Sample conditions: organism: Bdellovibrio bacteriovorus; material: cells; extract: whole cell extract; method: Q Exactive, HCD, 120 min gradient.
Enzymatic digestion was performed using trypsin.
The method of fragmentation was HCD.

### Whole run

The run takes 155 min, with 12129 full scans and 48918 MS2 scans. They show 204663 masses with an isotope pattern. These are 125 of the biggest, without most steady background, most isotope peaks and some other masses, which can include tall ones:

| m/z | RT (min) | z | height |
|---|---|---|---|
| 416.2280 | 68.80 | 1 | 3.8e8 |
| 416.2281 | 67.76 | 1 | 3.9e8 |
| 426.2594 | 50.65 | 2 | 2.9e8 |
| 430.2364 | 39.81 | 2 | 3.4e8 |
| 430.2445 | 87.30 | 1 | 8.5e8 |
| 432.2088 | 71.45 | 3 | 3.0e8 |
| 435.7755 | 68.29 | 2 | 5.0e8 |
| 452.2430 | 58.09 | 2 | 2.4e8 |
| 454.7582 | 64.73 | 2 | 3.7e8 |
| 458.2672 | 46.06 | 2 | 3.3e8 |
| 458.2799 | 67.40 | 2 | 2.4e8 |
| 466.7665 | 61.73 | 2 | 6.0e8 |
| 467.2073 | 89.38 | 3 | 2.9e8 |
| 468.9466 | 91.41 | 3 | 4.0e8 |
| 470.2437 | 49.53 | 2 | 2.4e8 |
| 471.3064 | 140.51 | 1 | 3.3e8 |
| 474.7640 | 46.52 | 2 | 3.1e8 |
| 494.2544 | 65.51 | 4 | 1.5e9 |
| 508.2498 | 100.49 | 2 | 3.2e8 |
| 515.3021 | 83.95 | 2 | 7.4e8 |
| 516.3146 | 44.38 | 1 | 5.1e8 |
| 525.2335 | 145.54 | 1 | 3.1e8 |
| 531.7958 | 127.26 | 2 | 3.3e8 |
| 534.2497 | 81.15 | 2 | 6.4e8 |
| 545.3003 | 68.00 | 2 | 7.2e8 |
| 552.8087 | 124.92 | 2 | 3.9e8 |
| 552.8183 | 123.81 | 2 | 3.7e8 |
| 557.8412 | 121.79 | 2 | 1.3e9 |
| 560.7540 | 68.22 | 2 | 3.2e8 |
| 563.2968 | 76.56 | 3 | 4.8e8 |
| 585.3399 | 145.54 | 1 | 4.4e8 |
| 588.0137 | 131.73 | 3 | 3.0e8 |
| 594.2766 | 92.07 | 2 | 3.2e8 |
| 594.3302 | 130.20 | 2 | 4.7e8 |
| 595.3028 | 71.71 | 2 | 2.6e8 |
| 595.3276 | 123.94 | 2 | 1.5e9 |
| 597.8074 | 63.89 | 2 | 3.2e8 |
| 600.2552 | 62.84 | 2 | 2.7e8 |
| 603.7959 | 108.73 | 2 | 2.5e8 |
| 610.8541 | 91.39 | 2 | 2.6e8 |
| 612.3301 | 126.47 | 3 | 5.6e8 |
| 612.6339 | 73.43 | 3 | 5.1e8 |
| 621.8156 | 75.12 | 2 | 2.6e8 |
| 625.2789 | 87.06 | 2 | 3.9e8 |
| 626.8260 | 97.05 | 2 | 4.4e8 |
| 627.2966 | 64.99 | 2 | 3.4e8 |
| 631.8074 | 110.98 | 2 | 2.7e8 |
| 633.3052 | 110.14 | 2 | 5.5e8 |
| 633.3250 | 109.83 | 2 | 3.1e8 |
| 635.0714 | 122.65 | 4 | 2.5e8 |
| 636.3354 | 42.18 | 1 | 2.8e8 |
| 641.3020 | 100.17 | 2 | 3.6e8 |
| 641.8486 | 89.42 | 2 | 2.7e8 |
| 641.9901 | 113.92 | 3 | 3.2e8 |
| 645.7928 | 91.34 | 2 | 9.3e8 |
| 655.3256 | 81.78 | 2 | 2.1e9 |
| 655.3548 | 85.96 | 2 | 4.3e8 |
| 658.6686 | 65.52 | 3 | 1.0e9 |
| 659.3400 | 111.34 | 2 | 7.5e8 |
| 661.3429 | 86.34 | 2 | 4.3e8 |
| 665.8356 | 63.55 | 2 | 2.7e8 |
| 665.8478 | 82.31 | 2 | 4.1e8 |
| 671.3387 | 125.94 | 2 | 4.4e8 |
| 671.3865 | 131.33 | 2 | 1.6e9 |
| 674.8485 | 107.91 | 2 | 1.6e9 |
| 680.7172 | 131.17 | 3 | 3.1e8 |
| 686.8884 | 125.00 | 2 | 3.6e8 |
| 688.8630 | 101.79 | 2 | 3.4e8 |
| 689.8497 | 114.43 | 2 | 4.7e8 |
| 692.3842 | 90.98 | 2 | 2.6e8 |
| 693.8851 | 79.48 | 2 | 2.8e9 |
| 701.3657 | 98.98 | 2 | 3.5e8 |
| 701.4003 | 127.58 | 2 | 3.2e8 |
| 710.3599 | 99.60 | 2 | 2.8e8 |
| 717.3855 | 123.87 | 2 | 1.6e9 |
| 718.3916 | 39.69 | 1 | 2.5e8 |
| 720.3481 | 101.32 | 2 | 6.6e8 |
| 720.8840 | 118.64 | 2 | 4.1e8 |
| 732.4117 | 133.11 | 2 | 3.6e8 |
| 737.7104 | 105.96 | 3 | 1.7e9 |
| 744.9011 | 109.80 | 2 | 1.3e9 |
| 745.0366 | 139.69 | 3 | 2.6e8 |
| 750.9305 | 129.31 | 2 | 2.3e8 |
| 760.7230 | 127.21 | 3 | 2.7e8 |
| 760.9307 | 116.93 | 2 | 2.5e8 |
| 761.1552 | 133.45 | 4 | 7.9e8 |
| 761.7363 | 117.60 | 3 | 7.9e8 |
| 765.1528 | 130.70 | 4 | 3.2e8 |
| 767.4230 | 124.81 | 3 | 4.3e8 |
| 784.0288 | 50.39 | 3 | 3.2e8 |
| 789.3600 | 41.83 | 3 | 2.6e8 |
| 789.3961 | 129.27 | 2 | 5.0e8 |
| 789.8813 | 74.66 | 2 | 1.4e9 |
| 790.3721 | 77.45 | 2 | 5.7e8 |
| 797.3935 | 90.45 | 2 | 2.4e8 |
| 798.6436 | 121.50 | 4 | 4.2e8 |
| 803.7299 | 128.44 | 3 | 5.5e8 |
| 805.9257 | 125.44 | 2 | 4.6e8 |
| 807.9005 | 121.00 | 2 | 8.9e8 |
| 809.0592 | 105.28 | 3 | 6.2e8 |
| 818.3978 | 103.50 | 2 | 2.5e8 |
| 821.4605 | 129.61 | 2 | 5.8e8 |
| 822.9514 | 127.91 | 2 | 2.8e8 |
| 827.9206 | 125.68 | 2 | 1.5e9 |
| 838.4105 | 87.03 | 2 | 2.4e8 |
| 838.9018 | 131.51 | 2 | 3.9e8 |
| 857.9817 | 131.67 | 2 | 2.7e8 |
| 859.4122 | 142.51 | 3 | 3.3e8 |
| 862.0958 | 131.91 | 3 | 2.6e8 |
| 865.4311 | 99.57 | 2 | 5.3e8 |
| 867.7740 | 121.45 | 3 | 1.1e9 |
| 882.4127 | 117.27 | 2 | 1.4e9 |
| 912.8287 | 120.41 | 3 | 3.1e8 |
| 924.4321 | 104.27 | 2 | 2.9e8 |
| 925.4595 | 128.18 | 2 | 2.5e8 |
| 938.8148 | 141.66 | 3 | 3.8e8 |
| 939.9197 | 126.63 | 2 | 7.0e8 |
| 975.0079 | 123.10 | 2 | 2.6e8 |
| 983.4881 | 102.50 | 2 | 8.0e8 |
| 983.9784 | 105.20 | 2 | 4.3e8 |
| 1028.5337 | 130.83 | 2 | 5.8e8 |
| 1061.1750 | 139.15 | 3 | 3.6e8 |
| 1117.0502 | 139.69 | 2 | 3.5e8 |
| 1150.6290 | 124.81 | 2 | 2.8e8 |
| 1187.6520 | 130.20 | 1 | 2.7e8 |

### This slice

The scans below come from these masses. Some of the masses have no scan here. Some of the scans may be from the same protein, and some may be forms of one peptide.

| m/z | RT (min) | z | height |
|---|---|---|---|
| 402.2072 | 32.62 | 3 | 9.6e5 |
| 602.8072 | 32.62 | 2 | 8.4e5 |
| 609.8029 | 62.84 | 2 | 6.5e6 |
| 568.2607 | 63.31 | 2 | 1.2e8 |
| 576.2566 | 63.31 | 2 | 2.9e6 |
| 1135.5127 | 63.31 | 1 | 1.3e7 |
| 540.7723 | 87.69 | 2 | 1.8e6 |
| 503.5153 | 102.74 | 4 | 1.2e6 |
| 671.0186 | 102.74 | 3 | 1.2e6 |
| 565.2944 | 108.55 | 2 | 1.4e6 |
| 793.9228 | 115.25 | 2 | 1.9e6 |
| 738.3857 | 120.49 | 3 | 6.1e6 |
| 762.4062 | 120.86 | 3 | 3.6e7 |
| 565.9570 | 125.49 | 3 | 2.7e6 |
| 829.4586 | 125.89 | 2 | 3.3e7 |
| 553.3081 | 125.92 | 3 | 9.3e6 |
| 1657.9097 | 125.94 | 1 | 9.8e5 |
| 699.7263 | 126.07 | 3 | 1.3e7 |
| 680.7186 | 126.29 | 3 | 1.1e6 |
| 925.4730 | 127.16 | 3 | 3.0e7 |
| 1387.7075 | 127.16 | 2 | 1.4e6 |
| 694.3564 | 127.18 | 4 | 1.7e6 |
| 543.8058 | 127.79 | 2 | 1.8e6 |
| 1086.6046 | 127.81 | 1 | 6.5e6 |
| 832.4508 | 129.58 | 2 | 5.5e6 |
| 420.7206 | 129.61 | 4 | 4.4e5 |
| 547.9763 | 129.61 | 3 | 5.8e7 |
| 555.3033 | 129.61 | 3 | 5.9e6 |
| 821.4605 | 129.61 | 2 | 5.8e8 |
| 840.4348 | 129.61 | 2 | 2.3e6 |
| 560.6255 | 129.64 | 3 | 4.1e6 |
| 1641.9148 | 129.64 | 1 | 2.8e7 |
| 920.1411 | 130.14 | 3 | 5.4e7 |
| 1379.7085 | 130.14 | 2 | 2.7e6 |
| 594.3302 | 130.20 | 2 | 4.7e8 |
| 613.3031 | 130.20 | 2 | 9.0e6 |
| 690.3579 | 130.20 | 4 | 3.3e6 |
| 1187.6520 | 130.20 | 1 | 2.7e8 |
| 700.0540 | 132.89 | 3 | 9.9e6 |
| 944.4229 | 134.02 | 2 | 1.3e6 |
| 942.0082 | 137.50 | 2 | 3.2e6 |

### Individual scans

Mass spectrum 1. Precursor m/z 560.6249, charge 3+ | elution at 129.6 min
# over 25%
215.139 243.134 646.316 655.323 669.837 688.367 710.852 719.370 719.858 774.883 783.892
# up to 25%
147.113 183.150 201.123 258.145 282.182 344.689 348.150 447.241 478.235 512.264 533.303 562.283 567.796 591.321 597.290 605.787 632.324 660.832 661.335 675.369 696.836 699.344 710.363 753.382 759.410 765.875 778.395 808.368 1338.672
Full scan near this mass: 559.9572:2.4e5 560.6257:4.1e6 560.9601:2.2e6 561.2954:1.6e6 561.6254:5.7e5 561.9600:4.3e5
Interpreted peaks:
147.113 y1+
215.139 a2+
243.134 b2+
258.145 y2-H2O+
282.182 int(IAP)
344.689 y6++
478.235 y4+
591.321 y5+
660.832 y12-H2O++
661.335 y12-NH3++
669.837 y12++
688.367 y6+
710.363 y13-H2O++
710.852 y13-NH3++
719.370 y13++
759.410 y7+
774.883 y14-H2O++
783.892 y14++
808.368 b7+
1338.672 y12+
Candidate sequences:
1. IEVSVELIAPIAMEK + a calcium ion in place of two protons (+37.947 Da) (site open) (90%)

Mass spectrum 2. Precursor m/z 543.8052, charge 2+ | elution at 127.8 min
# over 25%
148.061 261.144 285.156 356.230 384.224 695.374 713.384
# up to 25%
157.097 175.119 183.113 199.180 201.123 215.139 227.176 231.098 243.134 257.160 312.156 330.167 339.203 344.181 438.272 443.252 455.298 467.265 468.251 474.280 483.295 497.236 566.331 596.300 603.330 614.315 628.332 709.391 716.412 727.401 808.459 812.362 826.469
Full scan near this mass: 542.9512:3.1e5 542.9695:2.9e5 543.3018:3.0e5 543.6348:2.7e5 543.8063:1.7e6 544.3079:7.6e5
Interpreted peaks:
148.061 y1+
157.097 b2+
183.113 int(VT-H2O)
199.180 int(IL-CO)
201.123 int(VT)
227.176 int(IL)
231.098 int(TE)
243.134 y2-H2O+
257.160 a4+
261.144 y2+
285.156 b4+
312.156 int(VTE-H2O)
330.167 int(VTE)
344.181 int(TEI)
356.230 a5+
384.224 b5+
443.252 int(VTEI)
455.298 a6+
483.295 b6+
566.331 b7-H2O+
695.374 b8-H2O+
713.384 b8+
808.459 b9-H2O+
826.469 b9+
Candidate sequences:
1. VGAGVVTEILE (99%)

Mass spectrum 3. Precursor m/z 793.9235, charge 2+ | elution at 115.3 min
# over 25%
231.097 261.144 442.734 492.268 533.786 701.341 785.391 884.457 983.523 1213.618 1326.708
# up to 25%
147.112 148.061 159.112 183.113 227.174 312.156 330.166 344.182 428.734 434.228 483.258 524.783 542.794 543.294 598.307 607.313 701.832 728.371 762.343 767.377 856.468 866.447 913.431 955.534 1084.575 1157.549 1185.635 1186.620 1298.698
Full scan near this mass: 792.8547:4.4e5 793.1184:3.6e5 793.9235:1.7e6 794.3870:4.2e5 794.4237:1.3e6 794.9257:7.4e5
Compared with scan 2, the neutral mass is about 500.24 Da heavier. Shared peaks include scan 2's y1+ and y2+. Shifted by that mass: that scan's b4+ to 785.391 (b9+ here), b5+ to 884.457 (b10+ here), b6+ to 983.523 (b11+ here), b8+ to 1213.618 (b13+ here), b9+ to 1326.708 (b14+ here).
Interpreted peaks:
148.061 y1+
227.174 int(IL)
231.097 int(TE)
261.144 y2+
312.156 int(VTE-H2O)
330.166 int(VTE)
344.182 int(TEI)
442.734 b10++
483.258 b11-H2O++
492.268 b11++
533.786 b12-H2O++
542.794 b12++
598.307 b13-H2O++
607.313 b13++
728.371 b8+
767.377 b9-H2O+
785.391 b9+
856.468 a10+
866.447 b10-H2O+
884.457 b10+
955.534 a11+
983.523 b11+
1084.575 b12+
1213.618 b13+
1326.708 b14+
Candidate sequences:
1. EGGRTVGAGVVTEILE (99%)

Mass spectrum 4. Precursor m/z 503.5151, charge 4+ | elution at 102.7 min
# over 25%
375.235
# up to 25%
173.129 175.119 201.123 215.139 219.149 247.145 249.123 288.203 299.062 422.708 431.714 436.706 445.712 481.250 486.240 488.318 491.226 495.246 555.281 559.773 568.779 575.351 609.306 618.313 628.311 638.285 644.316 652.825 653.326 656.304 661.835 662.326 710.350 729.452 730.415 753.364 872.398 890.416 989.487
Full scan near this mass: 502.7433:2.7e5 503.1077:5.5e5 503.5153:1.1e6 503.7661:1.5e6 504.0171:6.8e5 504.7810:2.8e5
Interpreted peaks:
173.129 int(SL-CO)
175.119 y1+
201.123 int(SL)
215.139 a2+
219.149 int(VF-CO)
247.145 int(VF)
288.203 y2+
375.235 y3+
436.706 b7-H2O++
445.712 b7++
486.240 b8-H2O++
488.318 y4+
491.226 b4-H2O+
495.246 b8++
559.773 b9-H2O++
568.779 b9++
575.351 y5+
609.306 b10-H2O++
618.313 b10++
628.311 a5+
652.825 b11-H2O++
653.326 b11-H2O++ iso1
656.304 b5+
661.835 b11++
753.364 b6+
872.398 b7-H2O+
890.416 b7+
989.487 b8+
Candidate sequences:
1. ELEHFPHVFVSNSLSIR (99%)

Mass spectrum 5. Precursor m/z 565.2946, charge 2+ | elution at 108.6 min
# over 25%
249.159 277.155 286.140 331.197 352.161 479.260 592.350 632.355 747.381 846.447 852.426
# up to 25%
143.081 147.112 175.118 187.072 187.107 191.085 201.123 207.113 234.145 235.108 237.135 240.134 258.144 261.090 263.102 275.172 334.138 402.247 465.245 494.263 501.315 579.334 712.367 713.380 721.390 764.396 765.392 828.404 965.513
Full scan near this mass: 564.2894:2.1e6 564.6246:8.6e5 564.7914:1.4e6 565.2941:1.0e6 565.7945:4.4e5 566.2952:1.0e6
Interpreted peaks:
147.112 y1+
240.134 y4++
249.159 a2+
258.144 y2-NH3+
275.172 y2+
277.155 b2+
479.260 y4+
592.350 y5+
721.390 y6+
852.426 y7+
965.513 y8+
Candidate sequences:
1. YLMELGFQK at M+1 (99%)

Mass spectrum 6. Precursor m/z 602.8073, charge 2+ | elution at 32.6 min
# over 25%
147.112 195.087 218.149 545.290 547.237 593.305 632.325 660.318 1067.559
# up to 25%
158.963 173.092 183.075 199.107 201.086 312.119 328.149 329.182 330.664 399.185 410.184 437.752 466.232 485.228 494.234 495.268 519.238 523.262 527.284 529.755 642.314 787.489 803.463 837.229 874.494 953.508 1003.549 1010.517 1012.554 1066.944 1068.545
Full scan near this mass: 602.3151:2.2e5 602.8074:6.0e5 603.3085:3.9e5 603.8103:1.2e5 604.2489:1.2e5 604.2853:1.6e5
Interpreted peaks:
147.112 y1+
173.092 int(EA-CO)
183.075 int(EA-H2O)
195.087 b2+
199.107 int(PT)
201.086 int(EA)
218.149 y2+
328.149 int(PTE)
329.182 y3-H2O+
330.664 b7++
399.185 int(PTEA)
410.184 b5+
485.228 b10-H2O++
494.234 b10++
519.238 a6+
527.284 y5-H2O+
529.755 b11++
545.290 y5+
547.237 b6+
632.325 a7+
642.314 b7-H2O+
660.318 b7+
953.508 y9+
1010.517 y10+
1067.559 y11+
Candidate sequences:
1. HGGTGHLPTEAK (99%)

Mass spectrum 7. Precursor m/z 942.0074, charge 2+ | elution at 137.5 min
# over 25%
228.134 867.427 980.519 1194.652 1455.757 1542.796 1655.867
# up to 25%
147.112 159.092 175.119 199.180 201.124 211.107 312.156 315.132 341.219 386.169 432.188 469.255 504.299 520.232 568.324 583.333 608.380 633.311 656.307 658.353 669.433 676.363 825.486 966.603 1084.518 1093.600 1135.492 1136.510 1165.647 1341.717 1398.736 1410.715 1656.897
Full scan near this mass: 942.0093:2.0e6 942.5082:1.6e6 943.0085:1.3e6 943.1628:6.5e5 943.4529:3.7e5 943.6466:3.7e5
Interpreted peaks:
175.119 y1+
201.124 int(LS)
211.107 b2-NH3+
228.134 b2+
341.219 b3+
469.255 y3+
568.324 y4+
867.427 y7+
980.519 y8+
1093.600 y9+
1194.652 y10+
1341.717 y11+
1398.736 y12+
1455.757 y13+
1542.796 y14+
1655.867 y15+
Candidate sequences:
1. VQLSGGFTLLPSDVFFR (99%)

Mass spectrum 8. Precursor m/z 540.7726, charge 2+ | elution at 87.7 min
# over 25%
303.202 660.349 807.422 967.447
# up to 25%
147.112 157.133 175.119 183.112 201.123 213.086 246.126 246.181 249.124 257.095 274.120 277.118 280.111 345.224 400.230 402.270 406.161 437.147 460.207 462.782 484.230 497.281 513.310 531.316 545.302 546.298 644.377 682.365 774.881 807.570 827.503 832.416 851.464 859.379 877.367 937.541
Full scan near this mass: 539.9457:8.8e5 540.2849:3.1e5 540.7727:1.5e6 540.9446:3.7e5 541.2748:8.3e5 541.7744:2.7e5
Interpreted peaks:
147.112 y1+
246.126 a2+
246.181 y2+
249.124 int(FE-CO)
274.120 b2+
277.118 int(FE)
303.202 y3+
402.270 y4+
406.161 int(FEE)
437.147 int(C(cam)FE)
484.230 y8++
531.316 y5+
660.349 y6+
807.422 y7+
967.447 y8+
Candidate sequences:
1. LC(cam)FEEVGVK (99%)

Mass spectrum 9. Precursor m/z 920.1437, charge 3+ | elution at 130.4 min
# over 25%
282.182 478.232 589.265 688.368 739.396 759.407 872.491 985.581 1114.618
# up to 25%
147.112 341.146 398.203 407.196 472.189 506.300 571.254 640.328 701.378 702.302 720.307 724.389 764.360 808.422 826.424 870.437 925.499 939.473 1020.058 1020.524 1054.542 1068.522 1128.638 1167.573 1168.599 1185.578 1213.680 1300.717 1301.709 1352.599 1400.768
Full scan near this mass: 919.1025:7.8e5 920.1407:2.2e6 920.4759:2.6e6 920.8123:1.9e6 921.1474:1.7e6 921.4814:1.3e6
Relative to scan 1, the neutral mass is about 1078.56 Da heavier. Recurring here: that scan's y1+, y4+, y6+ and y7+.
Interpreted peaks:
147.112 y1+
282.182 int(IAP)
341.146 b4-H2O+
398.203 int(PGDK)
407.196 y3+
472.189 b5-H2O+
478.232 y4+
571.254 b6-H2O+
589.265 b6+
640.328 int(PGDKIE)
688.368 y6+
702.302 b7-H2O+
720.307 b7+
759.407 y7+
764.360 b15-H2O++
872.491 y8+
985.581 y9+
1020.058 y19++
1114.618 y10+
1213.680 y11+
1300.717 y12+
1301.709 y12+ iso1
Candidate sequences:
1. AGTEMVMPGDKIEVSVELIAPIAMEK (90%)

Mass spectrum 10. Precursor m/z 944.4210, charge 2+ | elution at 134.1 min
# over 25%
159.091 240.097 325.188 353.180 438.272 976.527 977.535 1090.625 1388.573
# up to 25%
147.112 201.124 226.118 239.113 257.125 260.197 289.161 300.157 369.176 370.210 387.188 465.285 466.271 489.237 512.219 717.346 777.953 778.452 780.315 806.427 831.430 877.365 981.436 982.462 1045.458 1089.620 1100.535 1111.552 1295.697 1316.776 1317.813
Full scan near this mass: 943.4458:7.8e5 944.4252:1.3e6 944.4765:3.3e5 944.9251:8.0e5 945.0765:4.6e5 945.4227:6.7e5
Interpreted peaks: nothing assigned
Candidate sequences: unassigned

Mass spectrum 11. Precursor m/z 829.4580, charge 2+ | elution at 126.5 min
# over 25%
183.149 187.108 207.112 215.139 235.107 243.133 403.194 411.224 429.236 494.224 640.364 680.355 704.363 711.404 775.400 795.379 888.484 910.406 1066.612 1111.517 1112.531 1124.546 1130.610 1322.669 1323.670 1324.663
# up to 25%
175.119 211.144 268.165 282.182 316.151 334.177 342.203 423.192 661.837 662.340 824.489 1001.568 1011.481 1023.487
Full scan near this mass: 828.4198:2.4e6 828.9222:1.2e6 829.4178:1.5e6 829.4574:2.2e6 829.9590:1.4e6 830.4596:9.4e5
Interpreted peaks:
215.139 a2+
243.133 b2+
282.182 int(IAP)
316.151 int(EVS)
342.203 b3+
411.224 b4-H2O+
423.192 y3+
429.236 b4+
494.224 y4+
640.364 y6-CH4SO+
704.363 y6+
711.404 y7-CH4SO+
775.400 y7+
824.489 y8-CH4SO+
888.484 y8+
1001.568 y9+
1066.612 y10-CH4SO+
1130.610 y10+
Candidate sequences:
1. IEVSVELIAPIAM(ox)EK (99%)

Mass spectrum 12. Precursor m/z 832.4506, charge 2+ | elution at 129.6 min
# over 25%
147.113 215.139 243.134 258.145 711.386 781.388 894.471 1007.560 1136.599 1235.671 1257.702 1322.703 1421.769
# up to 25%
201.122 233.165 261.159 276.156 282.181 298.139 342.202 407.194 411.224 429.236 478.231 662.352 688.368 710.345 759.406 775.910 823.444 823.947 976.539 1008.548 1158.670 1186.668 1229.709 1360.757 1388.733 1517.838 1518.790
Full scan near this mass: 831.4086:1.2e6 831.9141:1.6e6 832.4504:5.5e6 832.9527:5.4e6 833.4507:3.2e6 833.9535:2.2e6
Interpreted peaks: nothing assigned
Candidate sequences: no confident match

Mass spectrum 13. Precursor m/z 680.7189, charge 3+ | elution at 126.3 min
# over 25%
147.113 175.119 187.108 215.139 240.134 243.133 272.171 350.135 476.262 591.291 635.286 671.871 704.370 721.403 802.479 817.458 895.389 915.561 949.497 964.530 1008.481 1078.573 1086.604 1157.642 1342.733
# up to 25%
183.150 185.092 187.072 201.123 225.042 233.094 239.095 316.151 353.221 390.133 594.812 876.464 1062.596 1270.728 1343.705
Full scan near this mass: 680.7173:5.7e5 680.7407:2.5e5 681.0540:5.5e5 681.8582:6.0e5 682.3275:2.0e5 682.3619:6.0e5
Relative to scan 11, this peptide measures about 382.23 Da heavier. Recurring here: scan 11's b2+. Shifted by that mass: scan 11's y4+ to 876.464 (y7+ here), y6+ to 1086.604 (y9+ here), y7+ to 1157.642 (y10+ here), y8+ to 1270.728 (y11+ here).
Interpreted peaks:
175.119 y1+
215.139 a2+
243.133 b2+
316.151 int(EVS)
353.221 int(APIA)
876.464 y7+
1086.604 y9+
1157.642 y10+
1270.728 y11+
Candidate sequences:
1. IEVSVELIAPIAMEKELR (90%)

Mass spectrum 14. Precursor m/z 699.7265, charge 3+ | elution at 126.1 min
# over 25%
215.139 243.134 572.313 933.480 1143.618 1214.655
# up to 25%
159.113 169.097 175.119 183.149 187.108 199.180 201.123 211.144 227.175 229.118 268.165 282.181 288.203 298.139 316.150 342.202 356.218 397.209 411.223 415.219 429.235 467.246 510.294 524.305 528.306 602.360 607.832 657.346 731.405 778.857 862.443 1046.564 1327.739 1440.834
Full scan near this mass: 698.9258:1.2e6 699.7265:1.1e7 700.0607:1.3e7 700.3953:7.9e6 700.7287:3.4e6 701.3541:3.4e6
Against scan 13, this peptide measures about 57.02 Da heavier. Shared peaks include that scan's b2+ and y1+. Shifted by that mass: scan 13's y7+ to 933.480, y9+ to 1143.618, y10+ to 1214.655, y11+ to 1327.739.
Interpreted peaks:
159.113 int(VS-CO)
169.097 int(AP)
175.119 y1+
183.149 int(PI-CO)
187.108 int(VS)
199.180 int(LI-CO)
201.123 int(EV-CO)
211.144 int(PI)
215.139 a2+
227.175 int(LI)
229.118 int(EV)
243.134 b2+
282.181 int(IAP)
288.203 y2+
298.139 int(EVS-H2O)
316.150 int(EVS)
342.202 b3+
356.218 int(ELI)
411.223 b4-H2O+
415.219 int(EVSV)
429.235 b4+
467.246 y7++
510.294 b5-H2O+
528.306 b5+
572.313 y9++
602.360 y4+
607.832 y10++
657.346 b6+
731.405 y5+
862.443 y6+
933.480 y7+
1046.564 y8+
1143.618 y9+
1214.655 y10+
1327.739 y11+
1440.834 y12+
Candidate sequences:
1. IEVSVELIAPIAMEK(cam)ELR (70%)
2. another sequence or form (30%)

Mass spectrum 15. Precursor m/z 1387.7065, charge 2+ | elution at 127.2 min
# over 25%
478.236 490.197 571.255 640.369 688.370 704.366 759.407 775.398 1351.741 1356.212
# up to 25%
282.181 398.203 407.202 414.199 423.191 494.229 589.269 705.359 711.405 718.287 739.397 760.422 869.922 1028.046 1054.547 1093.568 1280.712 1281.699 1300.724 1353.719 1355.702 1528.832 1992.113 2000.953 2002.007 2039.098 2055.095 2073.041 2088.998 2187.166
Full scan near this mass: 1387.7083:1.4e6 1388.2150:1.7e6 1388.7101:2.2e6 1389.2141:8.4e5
Compared with scan 9, this peptide measures about 15.99 Da heavier. The peaks in common include scan 9's b6+, y3+, y4+, y6+, y7+ and y12+.
Interpreted peaks:
282.181 int(IAP)
398.203 int(PGDK)
407.202 y3+
478.236 y4+
490.197 b5+
571.255 b6-H2O+
589.269 b6+
688.370 y6+
718.287 b7-H2O+
759.407 y7+
1093.568 y20++
1300.724 y12+
1355.702 precursor-CH4SO++
1356.212 precursor-CH4SO++ iso1
1528.832 y14+
2039.098 y19+
Candidate sequences:
1. AGTEMVM(ox)PGDKIEVSVELIAPIAMEK (90%)

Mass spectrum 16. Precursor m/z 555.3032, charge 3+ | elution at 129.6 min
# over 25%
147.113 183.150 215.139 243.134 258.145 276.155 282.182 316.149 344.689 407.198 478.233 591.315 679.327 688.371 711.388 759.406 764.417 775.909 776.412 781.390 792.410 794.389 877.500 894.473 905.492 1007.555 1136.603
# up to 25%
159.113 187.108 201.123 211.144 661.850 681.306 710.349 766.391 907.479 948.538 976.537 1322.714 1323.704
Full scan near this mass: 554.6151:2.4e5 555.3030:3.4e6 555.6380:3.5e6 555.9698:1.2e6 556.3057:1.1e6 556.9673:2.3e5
Against scan 1, this peptide measures about 15.97 Da lighter. Shared peaks include that scan's b2+, y1+, y4+, y5+, y6+, y6++ and y7+. Moved by the same mass, divided by the ion's charge: scan 1's b7+ to 792.410, y12++ to 661.850, y13++ to 711.388, y14++ to 775.909.
Interpreted peaks:
147.113 y1+
159.113 int(VS-CO)
183.150 int(PI-CO)
187.108 int(VS)
211.144 int(PI)
215.139 a2+
243.134 b2+
258.145 y2-H2O+
276.155 y2+
282.182 int(IAP)
316.149 int(EVS)
344.689 y6++
407.198 y3+
478.233 y4+
591.315 y5+
661.850 y12++
679.327 b6+
688.371 y6+
711.388 y13++
759.406 y7+
764.417 a7+
775.909 y14++
776.412 y14++ iso1
792.410 b7+
877.500 a8+
905.492 b8+
948.538 a9+
976.537 b9+
1136.603 y10+
Candidate sequences:
1. IEVSVELIAPIAMEK, carrying a sodium ion in place of a proton (+21.982 Da) at an undetermined site (90%)

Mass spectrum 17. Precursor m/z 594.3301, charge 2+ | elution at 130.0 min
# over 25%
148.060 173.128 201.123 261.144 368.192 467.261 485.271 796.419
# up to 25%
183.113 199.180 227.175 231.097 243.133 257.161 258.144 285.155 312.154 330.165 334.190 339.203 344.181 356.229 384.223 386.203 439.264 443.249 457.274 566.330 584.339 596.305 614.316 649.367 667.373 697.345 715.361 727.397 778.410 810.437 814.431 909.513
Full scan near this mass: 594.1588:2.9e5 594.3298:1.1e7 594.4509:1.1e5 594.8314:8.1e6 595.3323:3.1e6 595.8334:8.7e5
Relative to scan 2, this peptide measures about 101.05 Da heavier. Shared peaks include that scan's y1+ and y2+. Shifted by that mass: that scan's b2+ to 258.144 (b3+ here), b4+ to 386.203 (b5+ here), b5+ to 485.271 (b6+ here), b6+ to 584.339 (b7+ here), b8+ to 814.431 (b9+ here).
Interpreted peaks:
148.060 y1+
173.128 a2+
183.113 b2-H2O+
199.180 int(IL-CO)
201.123 b2+
227.175 int(IL)
231.097 int(TE)
243.133 y2-H2O+
258.144 b3+
261.144 y2+
285.155 int(VGAG)
312.154 int(VTE-H2O)
330.165 int(VTE)
344.181 int(TEI)
368.192 b5-H2O+
386.203 b5+
443.249 int(VTEI)
457.274 a6+
467.261 b6-H2O+
485.271 b6+
566.330 b7-H2O+
584.339 b7+
667.373 b8-H2O+
796.419 b9-H2O+
814.431 b9+
Candidate sequences:
1. TVGAGVVTEILE (99%)

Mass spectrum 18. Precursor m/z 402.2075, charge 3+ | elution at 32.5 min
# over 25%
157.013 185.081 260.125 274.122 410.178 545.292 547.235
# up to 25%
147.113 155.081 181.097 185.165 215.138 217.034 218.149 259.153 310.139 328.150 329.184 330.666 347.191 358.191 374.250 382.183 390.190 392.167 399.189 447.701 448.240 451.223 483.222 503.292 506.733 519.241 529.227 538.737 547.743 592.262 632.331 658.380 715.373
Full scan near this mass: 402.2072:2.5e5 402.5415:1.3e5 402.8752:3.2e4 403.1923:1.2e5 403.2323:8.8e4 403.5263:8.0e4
The same neutral mass as scan 6, at another charge and at about the same time. Shared peaks include scan 6's b5+, b6+, b7++, y1+, y2+ and y5+.
Interpreted peaks:
147.113 y1+
218.149 y2+
274.122 b6++
310.139 int(PTE-H2O)
328.150 int(PTE)
329.184 y3-H2O+
330.666 b7++
347.191 y3+
382.183 a5+
392.167 b5-H2O+
399.189 int(PTEA)
410.178 b5+
448.240 y4+
519.241 a6+
529.227 b6-H2O+
545.292 y5+
547.235 b6+
658.380 y6+
Candidate sequences:
1. HGGTGHLPTEAK (99%)

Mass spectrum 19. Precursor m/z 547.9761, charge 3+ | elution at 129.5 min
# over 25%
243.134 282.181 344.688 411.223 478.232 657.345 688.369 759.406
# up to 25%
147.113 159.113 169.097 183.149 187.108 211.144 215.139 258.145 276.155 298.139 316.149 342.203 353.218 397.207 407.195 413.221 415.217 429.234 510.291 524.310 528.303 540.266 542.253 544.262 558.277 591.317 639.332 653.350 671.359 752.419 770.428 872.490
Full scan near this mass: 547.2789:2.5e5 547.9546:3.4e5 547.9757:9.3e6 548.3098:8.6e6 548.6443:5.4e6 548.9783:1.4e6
Against scan 11, this peptide measures about 15.99 Da lighter. Recurring here: that scan's b2+, b3+ and b4+. Shifted by that mass: that scan's y3+ to 407.195, y4+ to 478.232, y6+ to 688.369, y7+ to 759.406, y8+ to 872.490.
Interpreted peaks:
147.113 y1+
159.113 int(VS-CO)
169.097 int(AP)
183.149 int(PI-CO)
187.108 int(VS)
211.144 int(PI)
215.139 a2+
243.134 b2+
258.145 y2-H2O+
276.155 y2+
282.181 int(IAP)
298.139 int(EVS-H2O)
316.149 int(EVS)
342.203 b3+
344.688 y6++
353.218 int(APIA)
407.195 y3+
411.223 b4-H2O+
413.221 int(PIAM)
415.217 int(EVSV)
429.234 b4+
478.232 y4+
510.291 b5-H2O+
528.303 b5+
591.317 y5+
639.332 b6-H2O+
657.345 b6+
688.369 y6+
752.419 b7-H2O+
759.406 y7+
770.428 b7+
872.490 y8+
Candidate sequences:
1. IEVSVELIAPIAMEK (99%)

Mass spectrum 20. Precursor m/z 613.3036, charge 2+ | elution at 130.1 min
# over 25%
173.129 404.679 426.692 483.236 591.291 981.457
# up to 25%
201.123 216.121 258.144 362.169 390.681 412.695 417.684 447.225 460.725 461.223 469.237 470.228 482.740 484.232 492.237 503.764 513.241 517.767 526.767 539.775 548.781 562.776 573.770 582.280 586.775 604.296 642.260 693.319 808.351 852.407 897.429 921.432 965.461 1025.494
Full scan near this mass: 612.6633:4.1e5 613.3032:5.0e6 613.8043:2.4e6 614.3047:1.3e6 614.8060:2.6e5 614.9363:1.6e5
Interpreted peaks:
173.129 a2+
201.123 b2+
258.144 b3+
604.296 precursor-H2O++
642.260 y5+
897.429 y8+
965.461 b10+
1025.494 y10+
Candidate sequences:
1. TVGAGVVTEILE + a calcium ion in place of two protons (+37.947 Da) (site open) (40%)
2. another sequence or form (60%)

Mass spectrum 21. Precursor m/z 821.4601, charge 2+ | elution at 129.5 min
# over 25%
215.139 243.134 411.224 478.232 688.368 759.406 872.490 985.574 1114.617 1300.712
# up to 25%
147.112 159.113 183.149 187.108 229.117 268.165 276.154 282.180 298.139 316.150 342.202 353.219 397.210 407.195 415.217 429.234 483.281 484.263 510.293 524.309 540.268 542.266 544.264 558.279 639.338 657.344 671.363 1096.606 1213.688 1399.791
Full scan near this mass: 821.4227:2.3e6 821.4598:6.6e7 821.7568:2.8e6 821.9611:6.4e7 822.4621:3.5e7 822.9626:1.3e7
The same neutral mass as scan 19, in a different charge state and at about the same time. Shared peaks include scan 19's b6+, y1+, y2+, y3+, y4+, y6+, y7+ and y8+.
Interpreted peaks:
147.112 y1+
159.113 int(VS-CO)
187.108 int(VS)
215.139 a2+
229.117 int(EV)
243.134 b2+
276.154 y2+
282.180 int(IAP)
298.139 int(EVS-H2O)
316.150 int(EVS)
342.202 b3+
353.219 int(APIA)
407.195 y3+
411.224 b4-H2O+
415.217 int(EVSV)
429.234 b4+
478.232 y4+
510.293 b5-H2O+
542.266 int(PIAME)
639.338 b6-H2O+
657.344 b6+
688.368 y6+
759.406 y7+
872.490 y8+
985.574 y9+
1096.606 y10-H2O+
1114.617 y10+
1213.688 y11+
1300.712 y12+
1399.791 y13+
Candidate sequences:
1. IEVSVELIAPIAMEK (99%)

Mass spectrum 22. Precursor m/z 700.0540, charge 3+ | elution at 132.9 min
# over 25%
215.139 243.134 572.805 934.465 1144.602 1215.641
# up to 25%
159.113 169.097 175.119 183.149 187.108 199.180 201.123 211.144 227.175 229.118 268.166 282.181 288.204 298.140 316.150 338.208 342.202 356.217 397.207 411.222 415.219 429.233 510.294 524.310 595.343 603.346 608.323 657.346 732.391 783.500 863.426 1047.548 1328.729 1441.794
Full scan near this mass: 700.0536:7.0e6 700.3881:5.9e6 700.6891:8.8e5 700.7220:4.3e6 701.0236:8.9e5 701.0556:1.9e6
Against scan 13, the neutral mass is about 58.01 Da heavier. The peaks in common include scan 13's b2+ and y1+. Moved by the same mass: that scan's y7+ to 934.465, y9+ to 1144.602, y10+ to 1215.641, y11+ to 1328.729.
Interpreted peaks:
159.113 int(VS-CO)
169.097 int(AP)
175.119 y1+
183.149 int(PI-CO)
187.108 int(VS)
199.180 int(LI-CO)
201.123 int(EV-CO)
211.144 int(PI)
215.139 a2+
227.175 int(LI)
229.118 int(EV)
243.134 b2+
282.181 int(IAP)
288.204 y2+
298.140 int(EK(cm)-H2O)
316.150 int(EK(cm))
338.208 int(ELI-H2O)
342.202 b3+
356.217 int(ELI)
411.222 b4-H2O+
415.219 int(EVSV)
429.233 b4+
510.294 b5-H2O+
572.805 y9++
603.346 y4+
608.323 y10++
657.346 b6+
732.391 y5+
863.426 y6+
934.465 y7+
1047.548 y8+
1144.602 y9+
1215.641 y10+
1328.729 y11+
Candidate sequences:
1. IEVSVELIAPIAMEK(cm)ELR (75%)
2. another sequence or form (25%)

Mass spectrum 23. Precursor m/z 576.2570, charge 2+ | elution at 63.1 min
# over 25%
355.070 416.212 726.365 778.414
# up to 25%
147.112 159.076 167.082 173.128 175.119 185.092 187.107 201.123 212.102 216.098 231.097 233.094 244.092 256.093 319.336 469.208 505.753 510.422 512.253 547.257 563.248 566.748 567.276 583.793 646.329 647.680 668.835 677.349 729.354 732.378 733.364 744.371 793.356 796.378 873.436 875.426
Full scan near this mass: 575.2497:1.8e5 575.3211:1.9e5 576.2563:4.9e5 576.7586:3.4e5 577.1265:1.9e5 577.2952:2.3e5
Interpreted peaks:
147.112 y1+
212.102 b3-H2O+
416.212 y4+
547.257 y5+
729.354 y7-CH4SO+
793.356 y7+
Candidate sequences:
1. AGTEM(ox)VMPGDK (75%)
2. AGTEMVM(ox)PGDK (25%)
The doubt is over which residue is modified.

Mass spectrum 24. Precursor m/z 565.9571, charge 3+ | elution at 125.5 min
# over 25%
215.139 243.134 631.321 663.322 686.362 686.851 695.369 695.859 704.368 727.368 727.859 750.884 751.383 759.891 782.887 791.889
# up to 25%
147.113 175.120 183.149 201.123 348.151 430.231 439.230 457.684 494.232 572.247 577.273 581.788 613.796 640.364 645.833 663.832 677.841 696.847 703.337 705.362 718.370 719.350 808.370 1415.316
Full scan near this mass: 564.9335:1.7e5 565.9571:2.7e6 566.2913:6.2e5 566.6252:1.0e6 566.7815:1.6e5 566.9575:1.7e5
Compared with scan 1, this peptide measures about 16.00 Da heavier. Shared peaks include scan 1's b2+, b7+ and y1+. Shifted by that mass, divided by the ion's charge: scan 1's y4+ to 494.232, y6+ to 704.368, y12++ to 677.841, y13++ to 727.368, y14++ to 791.889.
Interpreted peaks:
147.113 y1+
215.139 a2+
243.134 b2+
430.231 y4-CH4SO+
494.232 y4+
640.364 y6-CH4SO+
645.833 y12-CH4SO++
677.841 y12++
686.362 y6-H2O+
695.369 y13-CH4SO++
704.368 y6+
718.370 y13-H2O++
727.368 y13++
759.891 y14-CH4SO++
782.887 y14-H2O++
791.889 y14++
808.370 b7+
Candidate sequences:
1. IEVSVELIAPIAM(ox)EK with a calcium ion in place of two protons (+37.947 Da); the site is not settled (90%)

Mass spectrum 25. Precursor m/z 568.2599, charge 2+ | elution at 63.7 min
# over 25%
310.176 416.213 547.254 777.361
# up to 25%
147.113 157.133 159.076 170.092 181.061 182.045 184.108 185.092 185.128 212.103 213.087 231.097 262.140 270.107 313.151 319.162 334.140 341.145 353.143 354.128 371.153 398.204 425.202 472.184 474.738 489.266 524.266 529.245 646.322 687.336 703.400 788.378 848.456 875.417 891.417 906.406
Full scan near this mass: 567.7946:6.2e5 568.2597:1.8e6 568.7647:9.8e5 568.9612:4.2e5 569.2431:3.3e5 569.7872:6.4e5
Interpreted peaks:
147.113 y1+
159.076 int(GT)
212.103 b3-H2O+
213.087 int(TE-H2O)
231.097 int(TE)
262.140 y2+
270.107 int(PGD)
319.162 y3+
341.145 b4-H2O+
398.204 y4-H2O+
416.213 y4+
472.184 b5-H2O+
529.245 y5-H2O+
547.254 y5+
646.322 y6+
777.361 y7+
906.406 y8+
Candidate sequences:
1. AGTEMVMPGDK (99%)

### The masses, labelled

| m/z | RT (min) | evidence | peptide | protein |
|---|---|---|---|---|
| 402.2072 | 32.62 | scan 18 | HGGTGHLPTEAK | HTH lysR-type domain-containing protein (Q6MQN9) |
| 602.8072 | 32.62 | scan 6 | HGGTGHLPTEAK | HTH lysR-type domain-containing protein (Q6MQN9) |
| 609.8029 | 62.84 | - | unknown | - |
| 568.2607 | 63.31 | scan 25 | AGTEMVMPGDK | tuf |
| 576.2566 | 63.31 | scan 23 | AGTEM(ox)VMPGDK (site uncertain) | tuf |
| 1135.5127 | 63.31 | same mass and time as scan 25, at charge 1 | AGTEMVMPGDK | tuf |
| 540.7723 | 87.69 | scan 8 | LC(cam)FEEVGVK | HTH lysR-type domain-containing protein (Q6MQN9) |
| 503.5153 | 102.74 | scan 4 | ELEHFPHVFVSNSLSIR | HTH lysR-type domain-containing protein (Q6MQN9) |
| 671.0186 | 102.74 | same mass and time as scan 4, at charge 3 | ELEHFPHVFVSNSLSIR | HTH lysR-type domain-containing protein (Q6MQN9) |
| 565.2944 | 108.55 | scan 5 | YLMELGFQK at M+1 | HTH lysR-type domain-containing protein (Q6MQN9) |
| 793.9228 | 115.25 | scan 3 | EGGRTVGAGVVTEILE | tuf |
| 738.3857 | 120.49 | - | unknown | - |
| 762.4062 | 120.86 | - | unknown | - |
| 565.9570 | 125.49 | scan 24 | IEVSVELIAPIAM(ox)EK with a calcium ion in place of two protons (+37.947 Da) (unlocalised) | tuf |
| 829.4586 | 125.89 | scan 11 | IEVSVELIAPIAM(ox)EK | tuf |
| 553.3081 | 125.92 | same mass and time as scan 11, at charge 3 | IEVSVELIAPIAM(ox)EK | tuf |
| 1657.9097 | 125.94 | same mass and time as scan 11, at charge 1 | IEVSVELIAPIAM(ox)EK | tuf |
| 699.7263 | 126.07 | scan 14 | IEVSVELIAPIAMEK(cam)ELR (uncertain) | tuf, if the peptide is right |
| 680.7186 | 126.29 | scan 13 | IEVSVELIAPIAMEKELR | tuf |
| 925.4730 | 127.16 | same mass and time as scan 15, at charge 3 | AGTEMVM(ox)PGDKIEVSVELIAPIAMEK | tuf |
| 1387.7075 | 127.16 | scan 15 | AGTEMVM(ox)PGDKIEVSVELIAPIAMEK | tuf |
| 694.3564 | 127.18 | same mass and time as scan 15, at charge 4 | AGTEMVM(ox)PGDKIEVSVELIAPIAMEK | tuf |
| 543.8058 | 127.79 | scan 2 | VGAGVVTEILE | tuf |
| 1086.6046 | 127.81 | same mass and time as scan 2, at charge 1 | VGAGVVTEILE | tuf |
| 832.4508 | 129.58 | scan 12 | unknown | - |
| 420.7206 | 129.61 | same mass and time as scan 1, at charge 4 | IEVSVELIAPIAMEK with a calcium ion in place of two protons (+37.947 Da) (unlocalised) | tuf |
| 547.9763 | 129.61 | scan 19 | IEVSVELIAPIAMEK | tuf |
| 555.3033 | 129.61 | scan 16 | IEVSVELIAPIAMEK + a sodium ion in place of a proton (+21.982 Da) (site open) | tuf |
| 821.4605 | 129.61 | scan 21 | IEVSVELIAPIAMEK | tuf |
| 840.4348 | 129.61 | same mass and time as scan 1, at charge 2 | IEVSVELIAPIAMEK + a calcium ion in place of two protons (+37.947 Da) (site open) | tuf |
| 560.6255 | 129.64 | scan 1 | IEVSVELIAPIAMEK + a calcium ion in place of two protons (+37.947 Da) (site open) | tuf |
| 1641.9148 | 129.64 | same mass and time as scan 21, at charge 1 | IEVSVELIAPIAMEK | tuf |
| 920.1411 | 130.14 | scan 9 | AGTEMVMPGDKIEVSVELIAPIAMEK | tuf |
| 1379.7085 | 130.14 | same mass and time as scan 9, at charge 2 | AGTEMVMPGDKIEVSVELIAPIAMEK | tuf |
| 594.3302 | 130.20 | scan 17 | TVGAGVVTEILE | tuf |
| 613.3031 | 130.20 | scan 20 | TVGAGVVTEILE with a calcium ion in place of two protons (+37.947 Da) (unlocalised) (only a guess) | tuf, if the peptide is right |
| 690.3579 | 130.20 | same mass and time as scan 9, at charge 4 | AGTEMVMPGDKIEVSVELIAPIAMEK | tuf |
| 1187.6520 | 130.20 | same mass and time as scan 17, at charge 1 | TVGAGVVTEILE | tuf |
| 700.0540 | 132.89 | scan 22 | IEVSVELIAPIAMEK(cm)ELR (uncertain) | tuf, if the peptide is right |
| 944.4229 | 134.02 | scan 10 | unknown | - |
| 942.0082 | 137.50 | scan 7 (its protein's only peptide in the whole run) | VQLSGGFTLLPSDVFFR | Outer membrane beta-barrel domain-containing protein (Q6MHF1) (rests on one peptide) |

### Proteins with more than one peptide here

- Scans 1, 2, 3, 9, 11, 13, 15, 16, 17, 19, 21, 23, 24 and 25: 7 peptides of Elongation factor Tu (tuf, Q6MJ00). These scans cover residues 348-376 and 381-396 of its 396 residues. Scans 14, 20 and 22 may belong here too.
- Scans 4, 5, 6, 8 and 18: 4 peptides of HTH lysR-type domain-containing protein (Bd0421, Q6MQN9). These scans cover residues 112-120, 157-165, 190-206 and 213-224 of its 256 residues.